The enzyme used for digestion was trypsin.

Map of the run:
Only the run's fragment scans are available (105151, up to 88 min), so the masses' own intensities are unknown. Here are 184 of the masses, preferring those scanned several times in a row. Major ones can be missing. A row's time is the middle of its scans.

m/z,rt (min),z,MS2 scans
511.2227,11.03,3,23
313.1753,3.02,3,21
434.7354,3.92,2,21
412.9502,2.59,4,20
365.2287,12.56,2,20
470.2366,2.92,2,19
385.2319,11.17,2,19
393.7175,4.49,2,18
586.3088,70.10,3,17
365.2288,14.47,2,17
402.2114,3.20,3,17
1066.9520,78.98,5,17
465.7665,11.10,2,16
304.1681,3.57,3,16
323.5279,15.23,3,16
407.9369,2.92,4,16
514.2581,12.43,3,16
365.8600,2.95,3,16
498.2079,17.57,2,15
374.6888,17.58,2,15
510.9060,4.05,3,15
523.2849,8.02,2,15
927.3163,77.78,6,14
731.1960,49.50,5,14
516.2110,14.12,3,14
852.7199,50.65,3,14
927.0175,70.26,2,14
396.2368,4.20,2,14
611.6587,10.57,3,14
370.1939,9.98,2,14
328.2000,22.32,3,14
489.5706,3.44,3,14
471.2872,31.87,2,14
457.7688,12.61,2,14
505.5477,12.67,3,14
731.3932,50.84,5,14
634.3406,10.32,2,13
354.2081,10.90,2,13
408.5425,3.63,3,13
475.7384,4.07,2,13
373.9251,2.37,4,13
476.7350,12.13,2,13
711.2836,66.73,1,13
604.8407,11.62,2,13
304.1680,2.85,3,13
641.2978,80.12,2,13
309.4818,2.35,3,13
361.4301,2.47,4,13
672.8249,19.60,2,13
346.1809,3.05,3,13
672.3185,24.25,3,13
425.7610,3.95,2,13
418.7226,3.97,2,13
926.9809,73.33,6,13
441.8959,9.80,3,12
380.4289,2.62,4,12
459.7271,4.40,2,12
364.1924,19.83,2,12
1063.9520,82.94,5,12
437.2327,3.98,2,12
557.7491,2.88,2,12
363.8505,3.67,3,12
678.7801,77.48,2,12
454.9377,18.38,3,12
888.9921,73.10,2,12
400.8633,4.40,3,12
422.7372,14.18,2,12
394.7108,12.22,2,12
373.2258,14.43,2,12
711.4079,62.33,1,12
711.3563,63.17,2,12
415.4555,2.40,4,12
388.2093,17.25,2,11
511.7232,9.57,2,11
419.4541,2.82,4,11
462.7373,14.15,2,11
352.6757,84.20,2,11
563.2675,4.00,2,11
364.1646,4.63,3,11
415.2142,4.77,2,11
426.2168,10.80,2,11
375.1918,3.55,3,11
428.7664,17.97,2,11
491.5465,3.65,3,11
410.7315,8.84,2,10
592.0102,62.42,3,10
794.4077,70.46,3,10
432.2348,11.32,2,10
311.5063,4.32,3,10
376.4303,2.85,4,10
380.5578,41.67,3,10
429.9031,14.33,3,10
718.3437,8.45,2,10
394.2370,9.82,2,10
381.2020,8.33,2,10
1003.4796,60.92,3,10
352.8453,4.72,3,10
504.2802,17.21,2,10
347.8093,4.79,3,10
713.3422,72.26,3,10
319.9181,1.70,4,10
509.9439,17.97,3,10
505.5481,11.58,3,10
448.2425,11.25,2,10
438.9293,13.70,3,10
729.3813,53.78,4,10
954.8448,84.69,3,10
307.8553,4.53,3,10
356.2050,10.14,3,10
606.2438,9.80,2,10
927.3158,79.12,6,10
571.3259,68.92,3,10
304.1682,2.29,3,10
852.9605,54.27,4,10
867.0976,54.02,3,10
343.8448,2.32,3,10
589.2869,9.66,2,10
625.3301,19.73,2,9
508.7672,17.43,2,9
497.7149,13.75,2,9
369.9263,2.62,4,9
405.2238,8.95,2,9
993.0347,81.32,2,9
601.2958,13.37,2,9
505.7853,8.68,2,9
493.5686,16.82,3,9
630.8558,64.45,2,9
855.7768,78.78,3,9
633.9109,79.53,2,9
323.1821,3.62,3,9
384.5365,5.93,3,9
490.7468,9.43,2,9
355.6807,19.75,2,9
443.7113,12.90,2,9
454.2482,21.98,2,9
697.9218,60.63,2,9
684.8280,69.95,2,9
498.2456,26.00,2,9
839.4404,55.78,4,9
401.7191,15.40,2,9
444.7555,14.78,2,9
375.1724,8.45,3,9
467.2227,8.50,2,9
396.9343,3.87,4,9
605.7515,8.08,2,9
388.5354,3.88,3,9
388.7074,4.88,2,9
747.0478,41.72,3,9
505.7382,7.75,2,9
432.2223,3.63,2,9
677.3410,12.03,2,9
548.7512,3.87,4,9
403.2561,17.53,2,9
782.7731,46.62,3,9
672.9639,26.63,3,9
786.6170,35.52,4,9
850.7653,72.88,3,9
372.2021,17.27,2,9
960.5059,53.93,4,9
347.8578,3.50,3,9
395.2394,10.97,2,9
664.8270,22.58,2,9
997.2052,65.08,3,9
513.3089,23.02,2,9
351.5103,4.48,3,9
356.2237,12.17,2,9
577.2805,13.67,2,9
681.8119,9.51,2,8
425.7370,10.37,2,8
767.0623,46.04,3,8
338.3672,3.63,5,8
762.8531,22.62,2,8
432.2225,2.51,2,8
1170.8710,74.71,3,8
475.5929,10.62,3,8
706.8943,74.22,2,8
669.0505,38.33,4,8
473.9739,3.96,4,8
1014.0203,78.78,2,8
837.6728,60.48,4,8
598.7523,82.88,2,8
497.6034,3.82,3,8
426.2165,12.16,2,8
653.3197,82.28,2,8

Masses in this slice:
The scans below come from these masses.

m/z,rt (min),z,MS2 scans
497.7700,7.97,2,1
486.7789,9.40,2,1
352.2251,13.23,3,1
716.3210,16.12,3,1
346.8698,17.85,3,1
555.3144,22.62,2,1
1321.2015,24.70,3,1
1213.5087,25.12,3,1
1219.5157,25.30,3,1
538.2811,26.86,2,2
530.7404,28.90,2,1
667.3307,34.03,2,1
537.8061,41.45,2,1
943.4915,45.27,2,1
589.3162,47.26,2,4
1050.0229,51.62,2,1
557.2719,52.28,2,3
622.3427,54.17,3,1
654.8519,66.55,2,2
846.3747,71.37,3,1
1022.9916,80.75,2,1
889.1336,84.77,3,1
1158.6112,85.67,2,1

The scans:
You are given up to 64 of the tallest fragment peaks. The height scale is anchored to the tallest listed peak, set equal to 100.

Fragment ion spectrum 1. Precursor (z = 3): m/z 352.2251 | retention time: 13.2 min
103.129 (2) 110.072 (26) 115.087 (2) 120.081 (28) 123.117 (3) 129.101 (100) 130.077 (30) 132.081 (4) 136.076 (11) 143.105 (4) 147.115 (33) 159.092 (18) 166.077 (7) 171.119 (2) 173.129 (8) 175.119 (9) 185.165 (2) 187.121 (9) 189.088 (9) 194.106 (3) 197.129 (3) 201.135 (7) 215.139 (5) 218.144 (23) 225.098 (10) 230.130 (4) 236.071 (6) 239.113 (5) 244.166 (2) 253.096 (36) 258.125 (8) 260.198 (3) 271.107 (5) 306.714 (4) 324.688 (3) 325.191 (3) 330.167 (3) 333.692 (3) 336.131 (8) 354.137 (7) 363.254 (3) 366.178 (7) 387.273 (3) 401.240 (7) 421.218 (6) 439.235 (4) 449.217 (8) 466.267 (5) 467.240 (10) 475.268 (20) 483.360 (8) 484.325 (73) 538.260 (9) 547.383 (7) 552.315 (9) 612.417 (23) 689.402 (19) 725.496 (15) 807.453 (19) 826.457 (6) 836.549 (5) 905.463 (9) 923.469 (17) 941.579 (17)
Peaks accounted for:
a2	173.129
y1	175.119
y5^2	306.714
b3	330.167
y6^2	363.254
y3	387.273
y4	484.325
y5	612.417
y6	725.496
y8	941.579
Assignment: LSEIKPVIR
Confidence: firm

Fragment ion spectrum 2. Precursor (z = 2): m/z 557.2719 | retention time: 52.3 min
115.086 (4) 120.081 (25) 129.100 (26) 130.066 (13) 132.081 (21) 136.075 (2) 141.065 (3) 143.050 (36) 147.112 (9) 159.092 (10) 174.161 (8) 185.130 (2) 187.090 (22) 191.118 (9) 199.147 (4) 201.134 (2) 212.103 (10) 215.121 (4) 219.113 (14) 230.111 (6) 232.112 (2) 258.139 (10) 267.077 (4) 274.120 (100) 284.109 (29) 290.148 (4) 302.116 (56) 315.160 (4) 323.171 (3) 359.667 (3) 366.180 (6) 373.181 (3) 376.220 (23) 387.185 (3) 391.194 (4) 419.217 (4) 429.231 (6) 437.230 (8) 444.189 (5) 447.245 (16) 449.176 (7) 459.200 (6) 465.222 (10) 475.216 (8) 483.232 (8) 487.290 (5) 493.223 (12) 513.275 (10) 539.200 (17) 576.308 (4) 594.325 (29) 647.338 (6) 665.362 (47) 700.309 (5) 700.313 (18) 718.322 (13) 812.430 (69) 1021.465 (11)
Peaks accounted for:
F immonium	120.081
y1	147.112
W immonium	159.092
internal FA-28	191.118
internal TQ-18	212.103
internal FA	219.113
internal TQ	230.111
a2	274.120
internal AFA	290.148
b2	302.116
internal FAF	366.180
y3	376.220
internal AFAT	391.194
b3	449.176
y5-18	576.308
y5	594.325
y6	665.362
y7	812.430
Assignment: DWFAFATQK
Confidence: firm

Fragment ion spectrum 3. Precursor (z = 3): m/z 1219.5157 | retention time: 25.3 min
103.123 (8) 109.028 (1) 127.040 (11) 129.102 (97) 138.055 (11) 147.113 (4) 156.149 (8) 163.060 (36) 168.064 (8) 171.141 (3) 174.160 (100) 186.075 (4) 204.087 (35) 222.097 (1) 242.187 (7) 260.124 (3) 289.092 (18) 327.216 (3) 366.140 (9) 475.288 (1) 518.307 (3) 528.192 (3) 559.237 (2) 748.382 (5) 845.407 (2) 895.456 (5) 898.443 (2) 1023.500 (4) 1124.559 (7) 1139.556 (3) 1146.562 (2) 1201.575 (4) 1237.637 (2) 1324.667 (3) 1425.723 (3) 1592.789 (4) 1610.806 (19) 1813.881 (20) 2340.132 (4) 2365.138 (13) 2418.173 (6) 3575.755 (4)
Peaks accounted for:
y1-18	129.102
oxonium HexNAc fragment	138.055
y1	147.113
oxonium HexNAc-2H2O	168.064
oxonium HexNAc-H2O	186.075
oxonium HexNAc	204.087
internal ATS	260.124
oxonium HexHexNAc	366.140
y4	475.288
oxonium Hex2HexNAc	528.192
y7	748.382
b8-18	845.407
y8	895.456
y9	1023.500
y10	1124.559
y11	1237.637
y12	1324.667
y13	1425.723
Y0	1610.806
Y1	1813.881
Assignment: NATSLTQFSADSLQK carrying about 2044 Da of N-glycan of unsettled composition, taking the precursor as the M+2 isotope peak
Confidence: good

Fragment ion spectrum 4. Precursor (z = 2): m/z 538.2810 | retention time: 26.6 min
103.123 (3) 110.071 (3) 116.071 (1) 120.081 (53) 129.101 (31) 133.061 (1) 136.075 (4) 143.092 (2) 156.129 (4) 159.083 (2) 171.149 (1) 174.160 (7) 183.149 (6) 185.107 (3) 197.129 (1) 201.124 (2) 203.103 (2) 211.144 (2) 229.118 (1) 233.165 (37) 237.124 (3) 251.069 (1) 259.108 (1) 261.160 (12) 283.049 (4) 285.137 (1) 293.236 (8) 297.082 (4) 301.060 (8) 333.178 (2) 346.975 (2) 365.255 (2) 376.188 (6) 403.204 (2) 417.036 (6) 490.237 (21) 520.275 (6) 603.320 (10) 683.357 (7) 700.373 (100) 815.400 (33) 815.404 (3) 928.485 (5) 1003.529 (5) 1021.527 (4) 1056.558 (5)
Peaks accounted for:
F immonium	120.081
internal PI-28	183.149
internal IS	201.124
internal PI	211.144
internal LD	229.118
a2	233.165
b2	261.160
b3	376.188
y3	403.204
y4	490.237
y5	603.320
y6	700.373
y7	815.400
y8	928.485
Assignment: FLDPISNNR
Confidence: firm

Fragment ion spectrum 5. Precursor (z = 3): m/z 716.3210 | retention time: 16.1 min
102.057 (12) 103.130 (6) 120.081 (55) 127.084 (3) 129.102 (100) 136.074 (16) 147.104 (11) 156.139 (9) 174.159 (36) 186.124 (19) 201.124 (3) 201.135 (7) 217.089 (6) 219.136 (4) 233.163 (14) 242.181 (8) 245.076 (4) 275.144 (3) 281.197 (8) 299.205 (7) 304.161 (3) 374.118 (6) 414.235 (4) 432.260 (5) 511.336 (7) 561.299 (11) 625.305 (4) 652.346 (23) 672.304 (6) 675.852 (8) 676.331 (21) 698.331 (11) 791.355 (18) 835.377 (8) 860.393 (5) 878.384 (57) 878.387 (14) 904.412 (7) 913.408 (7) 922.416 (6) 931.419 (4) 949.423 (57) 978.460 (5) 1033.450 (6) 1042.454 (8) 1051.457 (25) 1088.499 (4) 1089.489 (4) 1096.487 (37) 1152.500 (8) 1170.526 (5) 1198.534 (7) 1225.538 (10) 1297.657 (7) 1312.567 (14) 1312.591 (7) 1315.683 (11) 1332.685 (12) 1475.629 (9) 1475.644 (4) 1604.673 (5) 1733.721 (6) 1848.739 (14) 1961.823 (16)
Peaks accounted for:
F immonium	120.081
Y immonium	136.074
b2	186.124
internal DE	245.076
b3-18	281.197
b3	299.205
y2	304.161
internal DEE	374.118
b4	414.235
y3	432.260
y4	561.299
y5	676.331
y6	791.355
b7	835.377
y7	878.384
b8-18	904.412
b8	922.416
y8-18	931.419
y8	949.423
b9-18	1033.450
b9	1051.457
y9	1096.487
a10	1170.526
b10	1198.534
y10	1225.538
y11	1312.567
y12	1475.629
y13	1604.673
y14	1733.721
y15	1848.739
y16	1961.823
Assignment: GKLDEEYSEFASDDEKER
Confidence: firm

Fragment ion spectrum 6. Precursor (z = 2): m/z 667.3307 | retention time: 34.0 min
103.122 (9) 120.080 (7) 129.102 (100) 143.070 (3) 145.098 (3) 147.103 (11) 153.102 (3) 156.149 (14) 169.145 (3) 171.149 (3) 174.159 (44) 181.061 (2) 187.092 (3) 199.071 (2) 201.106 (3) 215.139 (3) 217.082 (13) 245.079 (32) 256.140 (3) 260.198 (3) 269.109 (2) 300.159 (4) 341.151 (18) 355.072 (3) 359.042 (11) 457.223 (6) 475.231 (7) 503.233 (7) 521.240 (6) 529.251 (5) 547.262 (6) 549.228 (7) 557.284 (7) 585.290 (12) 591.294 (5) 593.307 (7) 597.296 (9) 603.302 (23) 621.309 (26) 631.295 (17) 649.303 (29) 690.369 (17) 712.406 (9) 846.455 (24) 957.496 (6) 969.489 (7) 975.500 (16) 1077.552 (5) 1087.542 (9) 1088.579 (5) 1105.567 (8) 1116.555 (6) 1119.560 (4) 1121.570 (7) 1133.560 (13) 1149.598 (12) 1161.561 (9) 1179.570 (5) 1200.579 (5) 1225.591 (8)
Peaks accounted for:
y1-18	129.102
a2	217.082
b2	245.079
y2	260.198
y6	690.369
y8	846.455
y9-18	957.496
y9	975.500
y10	1088.579
y11-17	1200.579
Assignment: DELEGVSEDVIK via the M+1 peak
Confidence: good

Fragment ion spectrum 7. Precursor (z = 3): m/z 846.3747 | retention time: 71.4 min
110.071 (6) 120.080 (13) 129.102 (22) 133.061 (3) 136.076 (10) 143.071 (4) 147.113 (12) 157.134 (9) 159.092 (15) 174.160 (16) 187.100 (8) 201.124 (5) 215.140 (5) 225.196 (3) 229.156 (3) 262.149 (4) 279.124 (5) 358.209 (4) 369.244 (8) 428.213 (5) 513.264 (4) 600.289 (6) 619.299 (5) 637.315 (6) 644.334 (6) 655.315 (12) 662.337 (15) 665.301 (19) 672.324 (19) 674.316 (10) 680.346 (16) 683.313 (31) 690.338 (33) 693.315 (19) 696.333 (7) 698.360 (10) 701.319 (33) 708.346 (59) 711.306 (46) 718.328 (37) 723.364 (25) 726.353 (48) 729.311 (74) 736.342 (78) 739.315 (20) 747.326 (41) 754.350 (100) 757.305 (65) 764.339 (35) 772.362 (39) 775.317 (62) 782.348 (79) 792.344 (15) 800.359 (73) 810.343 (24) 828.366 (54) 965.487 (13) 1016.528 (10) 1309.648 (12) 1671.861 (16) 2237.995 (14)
Peaks accounted for: none
Assignment: not identified

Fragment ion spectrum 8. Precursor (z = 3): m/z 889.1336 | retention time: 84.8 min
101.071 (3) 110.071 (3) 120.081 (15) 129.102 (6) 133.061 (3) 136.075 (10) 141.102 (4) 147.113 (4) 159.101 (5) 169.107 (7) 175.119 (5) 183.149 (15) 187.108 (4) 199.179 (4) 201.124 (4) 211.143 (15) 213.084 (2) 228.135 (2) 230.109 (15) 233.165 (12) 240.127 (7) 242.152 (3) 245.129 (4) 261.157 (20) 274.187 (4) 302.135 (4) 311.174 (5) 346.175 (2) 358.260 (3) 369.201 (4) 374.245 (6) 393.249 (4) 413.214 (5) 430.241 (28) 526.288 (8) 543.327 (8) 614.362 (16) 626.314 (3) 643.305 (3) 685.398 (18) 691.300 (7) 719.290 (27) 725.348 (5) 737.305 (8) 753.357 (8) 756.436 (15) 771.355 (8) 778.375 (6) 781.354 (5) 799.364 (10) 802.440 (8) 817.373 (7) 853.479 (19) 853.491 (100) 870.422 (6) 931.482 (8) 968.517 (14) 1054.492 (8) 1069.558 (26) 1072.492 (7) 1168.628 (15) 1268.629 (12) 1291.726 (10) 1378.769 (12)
Peaks accounted for:
F immonium	120.081
Y immonium	136.075
y1	175.119
internal PI-28	183.149
internal VT	201.124
internal PI	211.143
a2	233.165
b2	261.157
internal PAAA	311.174
b3	374.245
y4-17	413.214
y4	430.241
y11-18^2	526.288
y5	543.327
y6	614.362
y7	685.398
y8	756.436
y9	853.491
y10	968.517
b9-18	1054.492
y11	1069.558
b9	1072.492
y12	1168.628
b11-18	1268.629
y14	1378.769
Assignment: LFLFDYDGTLTPIVTDPAAAIPSAR via the M+1 peak
Confidence: firm

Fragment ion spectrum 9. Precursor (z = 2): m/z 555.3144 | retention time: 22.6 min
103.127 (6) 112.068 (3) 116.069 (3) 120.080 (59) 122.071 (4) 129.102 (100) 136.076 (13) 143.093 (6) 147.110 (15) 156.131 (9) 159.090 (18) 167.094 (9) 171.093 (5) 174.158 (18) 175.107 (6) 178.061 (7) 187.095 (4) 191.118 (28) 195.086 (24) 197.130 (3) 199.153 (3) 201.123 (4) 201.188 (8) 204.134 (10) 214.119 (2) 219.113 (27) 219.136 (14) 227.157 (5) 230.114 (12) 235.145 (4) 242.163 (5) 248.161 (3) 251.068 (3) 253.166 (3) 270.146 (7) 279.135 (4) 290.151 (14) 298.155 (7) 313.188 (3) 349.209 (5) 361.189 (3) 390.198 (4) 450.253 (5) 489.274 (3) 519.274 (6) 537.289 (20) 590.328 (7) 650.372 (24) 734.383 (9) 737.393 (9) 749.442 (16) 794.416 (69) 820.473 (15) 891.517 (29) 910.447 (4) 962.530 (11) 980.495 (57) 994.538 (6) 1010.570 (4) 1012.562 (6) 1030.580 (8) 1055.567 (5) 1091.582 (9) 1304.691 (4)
Peaks accounted for:
F immonium	120.080
y1-18	129.102
a2	191.118
internal AAA	214.119
b2	219.113
y2	248.161
b3	290.151
internal AAAV	313.188
y3	349.209
b4	361.189
y4	450.253
y5-18	519.274
y5	537.289
y6	650.372
y7	749.442
y8	820.473
y9	891.517
Assignment: FAAAVLSTTTK
Confidence: firm

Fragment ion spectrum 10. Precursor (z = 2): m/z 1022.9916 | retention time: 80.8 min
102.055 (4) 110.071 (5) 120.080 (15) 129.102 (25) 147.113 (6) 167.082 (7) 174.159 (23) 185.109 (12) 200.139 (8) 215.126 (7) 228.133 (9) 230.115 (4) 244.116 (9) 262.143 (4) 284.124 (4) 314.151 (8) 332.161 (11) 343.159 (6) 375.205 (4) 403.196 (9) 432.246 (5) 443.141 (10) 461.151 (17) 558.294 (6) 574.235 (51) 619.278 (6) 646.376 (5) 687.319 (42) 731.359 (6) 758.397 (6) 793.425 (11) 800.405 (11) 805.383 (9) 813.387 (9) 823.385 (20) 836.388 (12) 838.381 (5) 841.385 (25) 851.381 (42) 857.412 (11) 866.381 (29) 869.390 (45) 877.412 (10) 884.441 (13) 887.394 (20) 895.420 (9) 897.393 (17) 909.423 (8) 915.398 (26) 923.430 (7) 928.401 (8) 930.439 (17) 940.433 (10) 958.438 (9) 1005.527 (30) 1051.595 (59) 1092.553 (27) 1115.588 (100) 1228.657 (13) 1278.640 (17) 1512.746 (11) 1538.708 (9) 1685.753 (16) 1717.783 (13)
Peaks accounted for:
E immonium	102.055
F immonium	120.080
y1-18	129.102
y1	147.113
b2-18	167.082
y2	262.143
b3-18	314.151
b3	332.161
a4	375.205
b4	403.196
y4	432.246
b6	619.278
y6	646.376
y16^2	930.439
y9	1005.527
y10	1092.553
y11	1278.640
y13	1512.746
Assignment: PSFAESFWSPDFLTGIDK via the M+1 peak
Confidence: firm

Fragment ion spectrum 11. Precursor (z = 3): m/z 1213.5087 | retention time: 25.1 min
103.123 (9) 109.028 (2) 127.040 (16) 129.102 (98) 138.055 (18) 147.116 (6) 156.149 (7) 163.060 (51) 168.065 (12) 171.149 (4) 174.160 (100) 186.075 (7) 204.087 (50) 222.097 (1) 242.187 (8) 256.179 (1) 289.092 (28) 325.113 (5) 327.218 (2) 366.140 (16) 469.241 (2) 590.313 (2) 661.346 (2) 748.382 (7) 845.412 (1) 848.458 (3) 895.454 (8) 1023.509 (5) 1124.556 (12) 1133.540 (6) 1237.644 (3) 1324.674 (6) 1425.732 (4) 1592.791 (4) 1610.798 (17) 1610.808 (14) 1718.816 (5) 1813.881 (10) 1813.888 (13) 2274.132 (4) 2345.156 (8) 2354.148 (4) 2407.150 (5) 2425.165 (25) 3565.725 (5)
Peaks accounted for:
y1-18	129.102
oxonium HexNAc fragment	138.055
oxonium HexNAc-2H2O	168.065
oxonium HexNAc-H2O	186.075
oxonium HexNAc	204.087
oxonium HexHexNAc	366.140
b5-18	469.241
y5	590.313
y6	661.346
y7	748.382
b8-18	845.412
y8	895.454
y9	1023.509
y10	1124.556
y11	1237.644
y12	1324.674
y13	1425.732
Y0	1610.798
Y1	1813.881
Assignment: N(+2026.69)ATSLTQFSADSLQK via the M+1 peak
Confidence: good

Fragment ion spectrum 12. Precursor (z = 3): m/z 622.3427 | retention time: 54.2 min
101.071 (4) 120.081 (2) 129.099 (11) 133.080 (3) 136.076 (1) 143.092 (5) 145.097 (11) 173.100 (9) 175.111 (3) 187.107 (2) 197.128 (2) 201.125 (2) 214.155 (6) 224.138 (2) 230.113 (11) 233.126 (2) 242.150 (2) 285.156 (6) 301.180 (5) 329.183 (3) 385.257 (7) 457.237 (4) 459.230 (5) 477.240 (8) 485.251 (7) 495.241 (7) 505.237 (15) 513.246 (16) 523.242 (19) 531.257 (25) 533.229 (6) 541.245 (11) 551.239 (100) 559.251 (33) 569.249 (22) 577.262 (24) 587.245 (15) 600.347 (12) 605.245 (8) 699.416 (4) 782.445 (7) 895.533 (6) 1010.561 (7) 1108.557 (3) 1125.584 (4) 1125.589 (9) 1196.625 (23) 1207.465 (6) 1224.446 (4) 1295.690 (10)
Peaks accounted for:
Q immonium	101.071
a2	145.097
b3	230.113
internal GVQ	285.156
b4	329.183
y3	385.257
b5	457.237
y5	600.347
y6	699.416
y7	782.445
y8	895.533
y9	1010.561
y10-17	1108.557
y10	1125.589
y11	1196.625
y12	1295.690
Assignment: TAGVQIVADDLT(-18.01)VTNPLR
Confidence: good

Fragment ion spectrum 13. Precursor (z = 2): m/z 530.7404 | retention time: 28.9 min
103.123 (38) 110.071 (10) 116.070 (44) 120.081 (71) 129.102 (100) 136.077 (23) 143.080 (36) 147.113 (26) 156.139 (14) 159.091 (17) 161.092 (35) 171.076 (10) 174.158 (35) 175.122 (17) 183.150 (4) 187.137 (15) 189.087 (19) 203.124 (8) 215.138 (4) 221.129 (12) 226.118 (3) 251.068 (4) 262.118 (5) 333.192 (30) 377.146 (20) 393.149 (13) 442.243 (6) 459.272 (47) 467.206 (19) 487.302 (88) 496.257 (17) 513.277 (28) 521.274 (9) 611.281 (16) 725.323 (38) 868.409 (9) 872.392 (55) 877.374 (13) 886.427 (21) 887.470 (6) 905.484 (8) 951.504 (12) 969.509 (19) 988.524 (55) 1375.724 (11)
Peaks accounted for:
F immonium	120.081
y1-18	129.102
Y immonium	136.077
y1	147.113
W immonium	159.091
a2	161.092
b2-18	171.076
b2	189.087
y2	333.192
internal FND	377.146
y3	496.257
y4	611.281
y5	725.323
y6	872.392
Assignment: STFNDYWK
Confidence: firm

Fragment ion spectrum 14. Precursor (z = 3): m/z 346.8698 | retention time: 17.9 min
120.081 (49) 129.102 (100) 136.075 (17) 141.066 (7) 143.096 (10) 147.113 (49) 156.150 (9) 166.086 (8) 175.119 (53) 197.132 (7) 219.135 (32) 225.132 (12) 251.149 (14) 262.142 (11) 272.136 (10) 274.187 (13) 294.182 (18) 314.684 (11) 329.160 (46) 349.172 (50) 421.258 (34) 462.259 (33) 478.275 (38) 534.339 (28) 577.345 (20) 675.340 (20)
Peaks accounted for:
y1-18	129.102
y1	147.113
y3-18^2	166.086
b2	251.149
y2	262.142
y3	349.172
b4	421.258
y4	462.259
b5	478.275
b6	577.345
Assignment: IHGLGVLSDK
Confidence: firm

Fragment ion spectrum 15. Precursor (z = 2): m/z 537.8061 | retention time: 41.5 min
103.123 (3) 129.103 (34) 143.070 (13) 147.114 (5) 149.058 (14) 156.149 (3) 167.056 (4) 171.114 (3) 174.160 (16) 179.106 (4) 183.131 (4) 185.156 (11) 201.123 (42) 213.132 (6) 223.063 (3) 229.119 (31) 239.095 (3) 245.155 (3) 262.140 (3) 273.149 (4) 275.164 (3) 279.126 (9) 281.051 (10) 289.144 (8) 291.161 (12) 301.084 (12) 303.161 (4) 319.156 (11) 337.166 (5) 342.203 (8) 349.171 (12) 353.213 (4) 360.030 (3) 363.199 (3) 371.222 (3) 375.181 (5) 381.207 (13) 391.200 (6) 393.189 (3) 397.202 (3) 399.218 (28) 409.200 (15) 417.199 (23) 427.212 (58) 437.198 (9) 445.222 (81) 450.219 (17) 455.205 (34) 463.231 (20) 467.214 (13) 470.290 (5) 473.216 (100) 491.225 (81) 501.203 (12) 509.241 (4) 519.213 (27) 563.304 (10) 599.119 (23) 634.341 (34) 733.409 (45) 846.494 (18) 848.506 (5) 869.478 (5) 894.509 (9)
Peaks accounted for:
y1-18	129.103
y1	147.114
a2	201.123
b2	229.119
y2	262.140
y5-18^2	273.149
b3	342.203
y3	349.171
internal ITSD	417.199
y4	450.219
y5	563.304
y6	634.341
y7	733.409
y8	846.494
Assignment: DLIVAITSDK
Confidence: firm

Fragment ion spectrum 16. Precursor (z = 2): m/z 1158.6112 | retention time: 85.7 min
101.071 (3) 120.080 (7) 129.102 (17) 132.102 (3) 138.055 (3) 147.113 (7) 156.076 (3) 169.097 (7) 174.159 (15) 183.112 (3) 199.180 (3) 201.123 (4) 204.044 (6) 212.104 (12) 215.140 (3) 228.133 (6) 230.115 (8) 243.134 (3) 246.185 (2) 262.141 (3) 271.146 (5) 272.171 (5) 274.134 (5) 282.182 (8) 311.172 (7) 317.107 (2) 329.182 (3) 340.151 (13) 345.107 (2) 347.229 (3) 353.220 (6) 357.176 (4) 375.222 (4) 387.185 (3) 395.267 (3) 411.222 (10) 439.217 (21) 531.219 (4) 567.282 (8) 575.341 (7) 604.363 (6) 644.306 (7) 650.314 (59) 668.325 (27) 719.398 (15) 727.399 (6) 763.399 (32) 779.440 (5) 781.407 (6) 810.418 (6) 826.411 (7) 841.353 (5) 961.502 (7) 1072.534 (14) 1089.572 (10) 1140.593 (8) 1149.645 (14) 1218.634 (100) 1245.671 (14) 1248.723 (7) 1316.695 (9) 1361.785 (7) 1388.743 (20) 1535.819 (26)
Peaks accounted for:
Q immonium	101.071
F immonium	120.080
y1-18	129.102
y1	147.113
a2	183.112
internal LS	201.123
internal QT-18	212.104
internal TI	215.140
internal VQ	228.133
internal QT	230.115
y2	262.141
internal VQT-18	311.172
internal VQT	329.182
b3	340.151
internal EVQ	357.176
y3	375.222
a4	411.222
b4	439.217
internal PGDFN	531.219
b5	567.282
y5	575.341
internal PGDFNL	644.306
b6-18	650.314
b6	668.325
b7-18	763.399
b7	781.407
y11	1218.634
y13	1388.743
y14	1535.819
Assignment: (-17.03)-QVEVQTIFGLPGDFNLSLLDK
Confidence: firm

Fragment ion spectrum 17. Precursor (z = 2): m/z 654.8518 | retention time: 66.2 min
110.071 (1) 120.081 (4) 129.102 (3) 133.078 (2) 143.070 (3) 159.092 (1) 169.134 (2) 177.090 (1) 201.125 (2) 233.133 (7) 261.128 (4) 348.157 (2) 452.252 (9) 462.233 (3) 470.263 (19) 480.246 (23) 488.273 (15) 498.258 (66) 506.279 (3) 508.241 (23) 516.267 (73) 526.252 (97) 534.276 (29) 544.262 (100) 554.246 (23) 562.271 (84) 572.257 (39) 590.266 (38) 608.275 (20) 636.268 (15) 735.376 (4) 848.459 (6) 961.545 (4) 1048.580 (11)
Peaks accounted for:
F immonium	120.081
a2	233.133
b2	261.128
b3	348.157
y6	735.376
y7	848.459
y8	961.545
y9	1048.580
Assignment: M(+15.99)LSILDNIFAR
Confidence: good

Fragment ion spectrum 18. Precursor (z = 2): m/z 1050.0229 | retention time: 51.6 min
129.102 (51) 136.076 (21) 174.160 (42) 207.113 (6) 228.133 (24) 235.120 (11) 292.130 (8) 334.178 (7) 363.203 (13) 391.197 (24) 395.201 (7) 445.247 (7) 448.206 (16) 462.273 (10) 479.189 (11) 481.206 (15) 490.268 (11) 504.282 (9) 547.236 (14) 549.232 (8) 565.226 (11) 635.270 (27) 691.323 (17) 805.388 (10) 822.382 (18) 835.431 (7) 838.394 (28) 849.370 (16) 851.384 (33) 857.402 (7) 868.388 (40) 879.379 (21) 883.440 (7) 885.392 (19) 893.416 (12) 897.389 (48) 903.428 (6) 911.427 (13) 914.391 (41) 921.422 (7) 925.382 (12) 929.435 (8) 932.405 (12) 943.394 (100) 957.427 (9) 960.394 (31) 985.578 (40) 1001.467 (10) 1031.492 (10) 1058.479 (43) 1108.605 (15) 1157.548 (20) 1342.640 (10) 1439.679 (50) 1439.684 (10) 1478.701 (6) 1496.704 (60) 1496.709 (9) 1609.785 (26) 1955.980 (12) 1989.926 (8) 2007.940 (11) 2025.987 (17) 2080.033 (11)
Peaks accounted for:
a2	129.102
Y immonium	136.076
b3	228.133
internal FGS	292.130
internal VAY	334.178
a4	363.203
b4	391.197
y4	448.206
a5	462.273
b5	490.268
y7	691.323
y16^2	805.388
y8	838.394
y9	1001.467
y10	1058.479
y11	1157.548
y13	1342.640
y14	1439.679
y15-18	1478.701
y15	1496.704
y16	1609.785
Assignment: GVAYVLGPGQVGYFGSVGEDK
Confidence: firm

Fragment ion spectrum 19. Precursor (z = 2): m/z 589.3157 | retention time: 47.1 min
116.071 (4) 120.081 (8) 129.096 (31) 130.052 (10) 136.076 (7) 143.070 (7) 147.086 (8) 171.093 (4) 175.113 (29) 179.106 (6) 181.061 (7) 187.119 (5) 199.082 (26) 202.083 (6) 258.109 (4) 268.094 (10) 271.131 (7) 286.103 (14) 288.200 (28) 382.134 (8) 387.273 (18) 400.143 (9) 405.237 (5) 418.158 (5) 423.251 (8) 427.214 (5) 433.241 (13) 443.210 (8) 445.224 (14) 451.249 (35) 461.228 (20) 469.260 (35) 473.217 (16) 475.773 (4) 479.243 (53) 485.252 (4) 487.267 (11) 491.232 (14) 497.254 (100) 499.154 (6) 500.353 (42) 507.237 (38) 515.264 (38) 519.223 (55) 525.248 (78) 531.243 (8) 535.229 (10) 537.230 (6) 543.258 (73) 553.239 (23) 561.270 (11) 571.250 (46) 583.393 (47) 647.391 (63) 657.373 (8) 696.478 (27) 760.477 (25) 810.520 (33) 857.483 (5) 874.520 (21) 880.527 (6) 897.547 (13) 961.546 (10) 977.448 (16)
Peaks accounted for:
b1	130.052
b3-18	286.103
y2	288.200
y3	387.273
b4-18	400.143
b4	418.158
y4	500.353
b5	531.243
y5-64	583.393
y5	647.391
y6-64	696.478
y6	760.477
y7-64	810.520
y7-17	857.483
y7	874.520
y8	961.546
Assignment: (+42.01)-SSSNIM(+15.99)LVLR
Confidence: firm

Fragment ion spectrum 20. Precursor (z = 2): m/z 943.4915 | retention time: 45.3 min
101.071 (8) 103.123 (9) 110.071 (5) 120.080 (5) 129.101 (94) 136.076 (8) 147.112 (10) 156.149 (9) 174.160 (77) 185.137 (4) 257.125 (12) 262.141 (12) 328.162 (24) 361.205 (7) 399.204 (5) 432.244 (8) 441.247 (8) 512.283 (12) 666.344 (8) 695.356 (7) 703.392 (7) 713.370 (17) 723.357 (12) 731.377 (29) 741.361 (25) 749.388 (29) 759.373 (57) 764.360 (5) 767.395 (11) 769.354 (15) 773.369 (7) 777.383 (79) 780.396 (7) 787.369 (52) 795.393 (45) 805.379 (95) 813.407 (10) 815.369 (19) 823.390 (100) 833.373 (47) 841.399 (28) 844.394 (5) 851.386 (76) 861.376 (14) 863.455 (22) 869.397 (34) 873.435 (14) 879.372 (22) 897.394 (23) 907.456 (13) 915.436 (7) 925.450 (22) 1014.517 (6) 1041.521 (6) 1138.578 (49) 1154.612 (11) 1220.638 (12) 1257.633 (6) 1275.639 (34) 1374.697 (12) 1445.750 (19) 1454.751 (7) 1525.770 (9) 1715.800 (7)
Peaks accounted for:
a2	101.071
H immonium	110.071
F immonium	120.080
y1-18	129.101
Y immonium	136.076
y1	147.112
b3	257.125
y2	262.141
b4	328.162
y3	361.205
y4	432.244
b5	441.247
b6	512.283
y6	666.344
b8-17	731.377
y9	1041.521
y10	1138.578
b12	1220.638
y11-18	1257.633
y11	1275.639
y12	1374.697
y13	1445.750
b14	1454.751
b15	1525.770
Assignment: GAQAIAVHPDFLYAAVDK
Confidence: firm

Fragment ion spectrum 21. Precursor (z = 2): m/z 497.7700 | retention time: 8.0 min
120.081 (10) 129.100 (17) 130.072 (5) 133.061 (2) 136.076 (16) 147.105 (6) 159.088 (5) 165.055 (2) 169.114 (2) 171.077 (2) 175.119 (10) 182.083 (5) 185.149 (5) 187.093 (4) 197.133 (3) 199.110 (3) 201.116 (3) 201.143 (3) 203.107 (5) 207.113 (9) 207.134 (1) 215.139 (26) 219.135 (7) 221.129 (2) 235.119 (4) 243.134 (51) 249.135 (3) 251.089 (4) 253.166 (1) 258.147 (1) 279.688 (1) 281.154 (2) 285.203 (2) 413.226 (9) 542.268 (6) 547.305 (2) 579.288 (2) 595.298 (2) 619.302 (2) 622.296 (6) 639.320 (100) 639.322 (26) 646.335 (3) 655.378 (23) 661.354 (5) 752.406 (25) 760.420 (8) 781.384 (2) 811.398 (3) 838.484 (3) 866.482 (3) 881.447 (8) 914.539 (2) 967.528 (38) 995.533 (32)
Peaks accounted for:
y1	175.119
a2	215.139
b2	243.134
y3	413.226
y4	542.268
y5-17	622.296
y5	639.320
y6	752.406
y7	881.447
Assignment: LEIPETHR
Confidence: firm

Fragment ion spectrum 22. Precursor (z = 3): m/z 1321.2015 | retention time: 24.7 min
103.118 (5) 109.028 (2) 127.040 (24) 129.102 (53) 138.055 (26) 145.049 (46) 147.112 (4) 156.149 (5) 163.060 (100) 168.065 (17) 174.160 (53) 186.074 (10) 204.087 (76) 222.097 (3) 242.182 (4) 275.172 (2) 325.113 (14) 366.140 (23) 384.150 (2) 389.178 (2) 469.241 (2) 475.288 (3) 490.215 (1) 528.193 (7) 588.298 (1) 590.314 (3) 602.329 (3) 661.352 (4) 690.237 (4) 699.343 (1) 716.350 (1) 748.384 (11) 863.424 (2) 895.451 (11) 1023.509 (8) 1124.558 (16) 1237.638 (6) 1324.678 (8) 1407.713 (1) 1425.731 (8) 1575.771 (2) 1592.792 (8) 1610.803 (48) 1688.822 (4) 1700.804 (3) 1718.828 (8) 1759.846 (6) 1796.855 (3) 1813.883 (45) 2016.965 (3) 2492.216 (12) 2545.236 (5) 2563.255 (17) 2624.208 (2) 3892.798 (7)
Peaks accounted for:
y1-18	129.102
oxonium HexNAc fragment	138.055
y1	147.112
oxonium HexNAc-2H2O	168.065
oxonium HexNAc-H2O	186.074
oxonium HexNAc	204.087
y2	275.172
oxonium HexHexNAc	366.140
b5-18	469.241
y4	475.288
oxonium Hex2HexNAc	528.193
b6	588.298
y5	590.314
y6	661.352
b7	716.350
y7	748.384
b8	863.424
y8	895.451
y9	1023.509
y10	1124.558
y11	1237.638
y12	1324.678
y13-18	1407.713
y13	1425.731
Y0	1610.803
Y1	1813.883
Y2	2016.965
Assignment: N(+2350.79)ATSLTQFSADSLQK
Confidence: good

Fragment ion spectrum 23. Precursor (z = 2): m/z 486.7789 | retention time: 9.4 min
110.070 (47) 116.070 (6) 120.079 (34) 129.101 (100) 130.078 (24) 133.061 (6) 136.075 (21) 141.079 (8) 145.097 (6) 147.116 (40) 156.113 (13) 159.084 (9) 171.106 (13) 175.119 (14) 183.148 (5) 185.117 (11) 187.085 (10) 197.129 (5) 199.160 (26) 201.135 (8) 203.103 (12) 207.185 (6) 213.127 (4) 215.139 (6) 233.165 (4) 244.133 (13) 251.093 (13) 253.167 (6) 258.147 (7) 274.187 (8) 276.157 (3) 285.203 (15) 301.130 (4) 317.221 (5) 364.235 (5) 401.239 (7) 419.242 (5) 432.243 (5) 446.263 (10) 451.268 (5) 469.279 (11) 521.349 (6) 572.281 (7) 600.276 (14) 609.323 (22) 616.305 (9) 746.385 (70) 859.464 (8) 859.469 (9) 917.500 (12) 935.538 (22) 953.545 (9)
Peaks accounted for:
H immonium	110.070
Y immonium	136.075
y1	147.116
y3	317.221
b3	364.235
y4	446.263
y5	609.323
y6	746.385
y7	859.469
Assignment: IIHYEGLK
Confidence: firm

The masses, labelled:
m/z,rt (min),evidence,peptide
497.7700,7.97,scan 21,LEIPETHR
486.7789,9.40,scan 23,IIHYEGLK
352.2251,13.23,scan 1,LSEIKPVIR
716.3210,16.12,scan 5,GKLDEEYSEFASDDEKER
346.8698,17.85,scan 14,IHGLGVLSDK
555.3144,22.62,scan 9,FAAAVLSTTTK
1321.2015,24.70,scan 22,N(+2350.79)ATSLTQFSADSLQK
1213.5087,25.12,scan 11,N(+2026.69)ATSLTQFSADSLQK via the M+1 peak
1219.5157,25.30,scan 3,"NATSLTQFSADSLQK carrying about 2044 Da of N-glycan of unsettled composition, taking the precursor as the M+2 isotope peak"
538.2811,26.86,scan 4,FLDPISNNR
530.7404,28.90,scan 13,STFNDYWK
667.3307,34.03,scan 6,DELEGVSEDVIK via the M+1 peak
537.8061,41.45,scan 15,DLIVAITSDK
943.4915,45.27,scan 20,GAQAIAVHPDFLYAAVDK
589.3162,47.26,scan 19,(+42.01)-SSSNIM(+15.99)LVLR
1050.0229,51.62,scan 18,GVAYVLGPGQVGYFGSVGEDK
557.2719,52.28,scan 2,DWFAFATQK
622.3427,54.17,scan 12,TAGVQIVADDLT(-18.01)VTNPLR
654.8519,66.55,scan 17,M(+15.99)LSILDNIFAR
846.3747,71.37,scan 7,unassigned
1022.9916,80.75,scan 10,PSFAESFWSPDFLTGIDK via the M+1 peak
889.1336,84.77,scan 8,LFLFDYDGTLTPIVTDPAAAIPSAR via the M+1 peak
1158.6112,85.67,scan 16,(-17.03)-QVEVQTIFGLPGDFNLSLLDK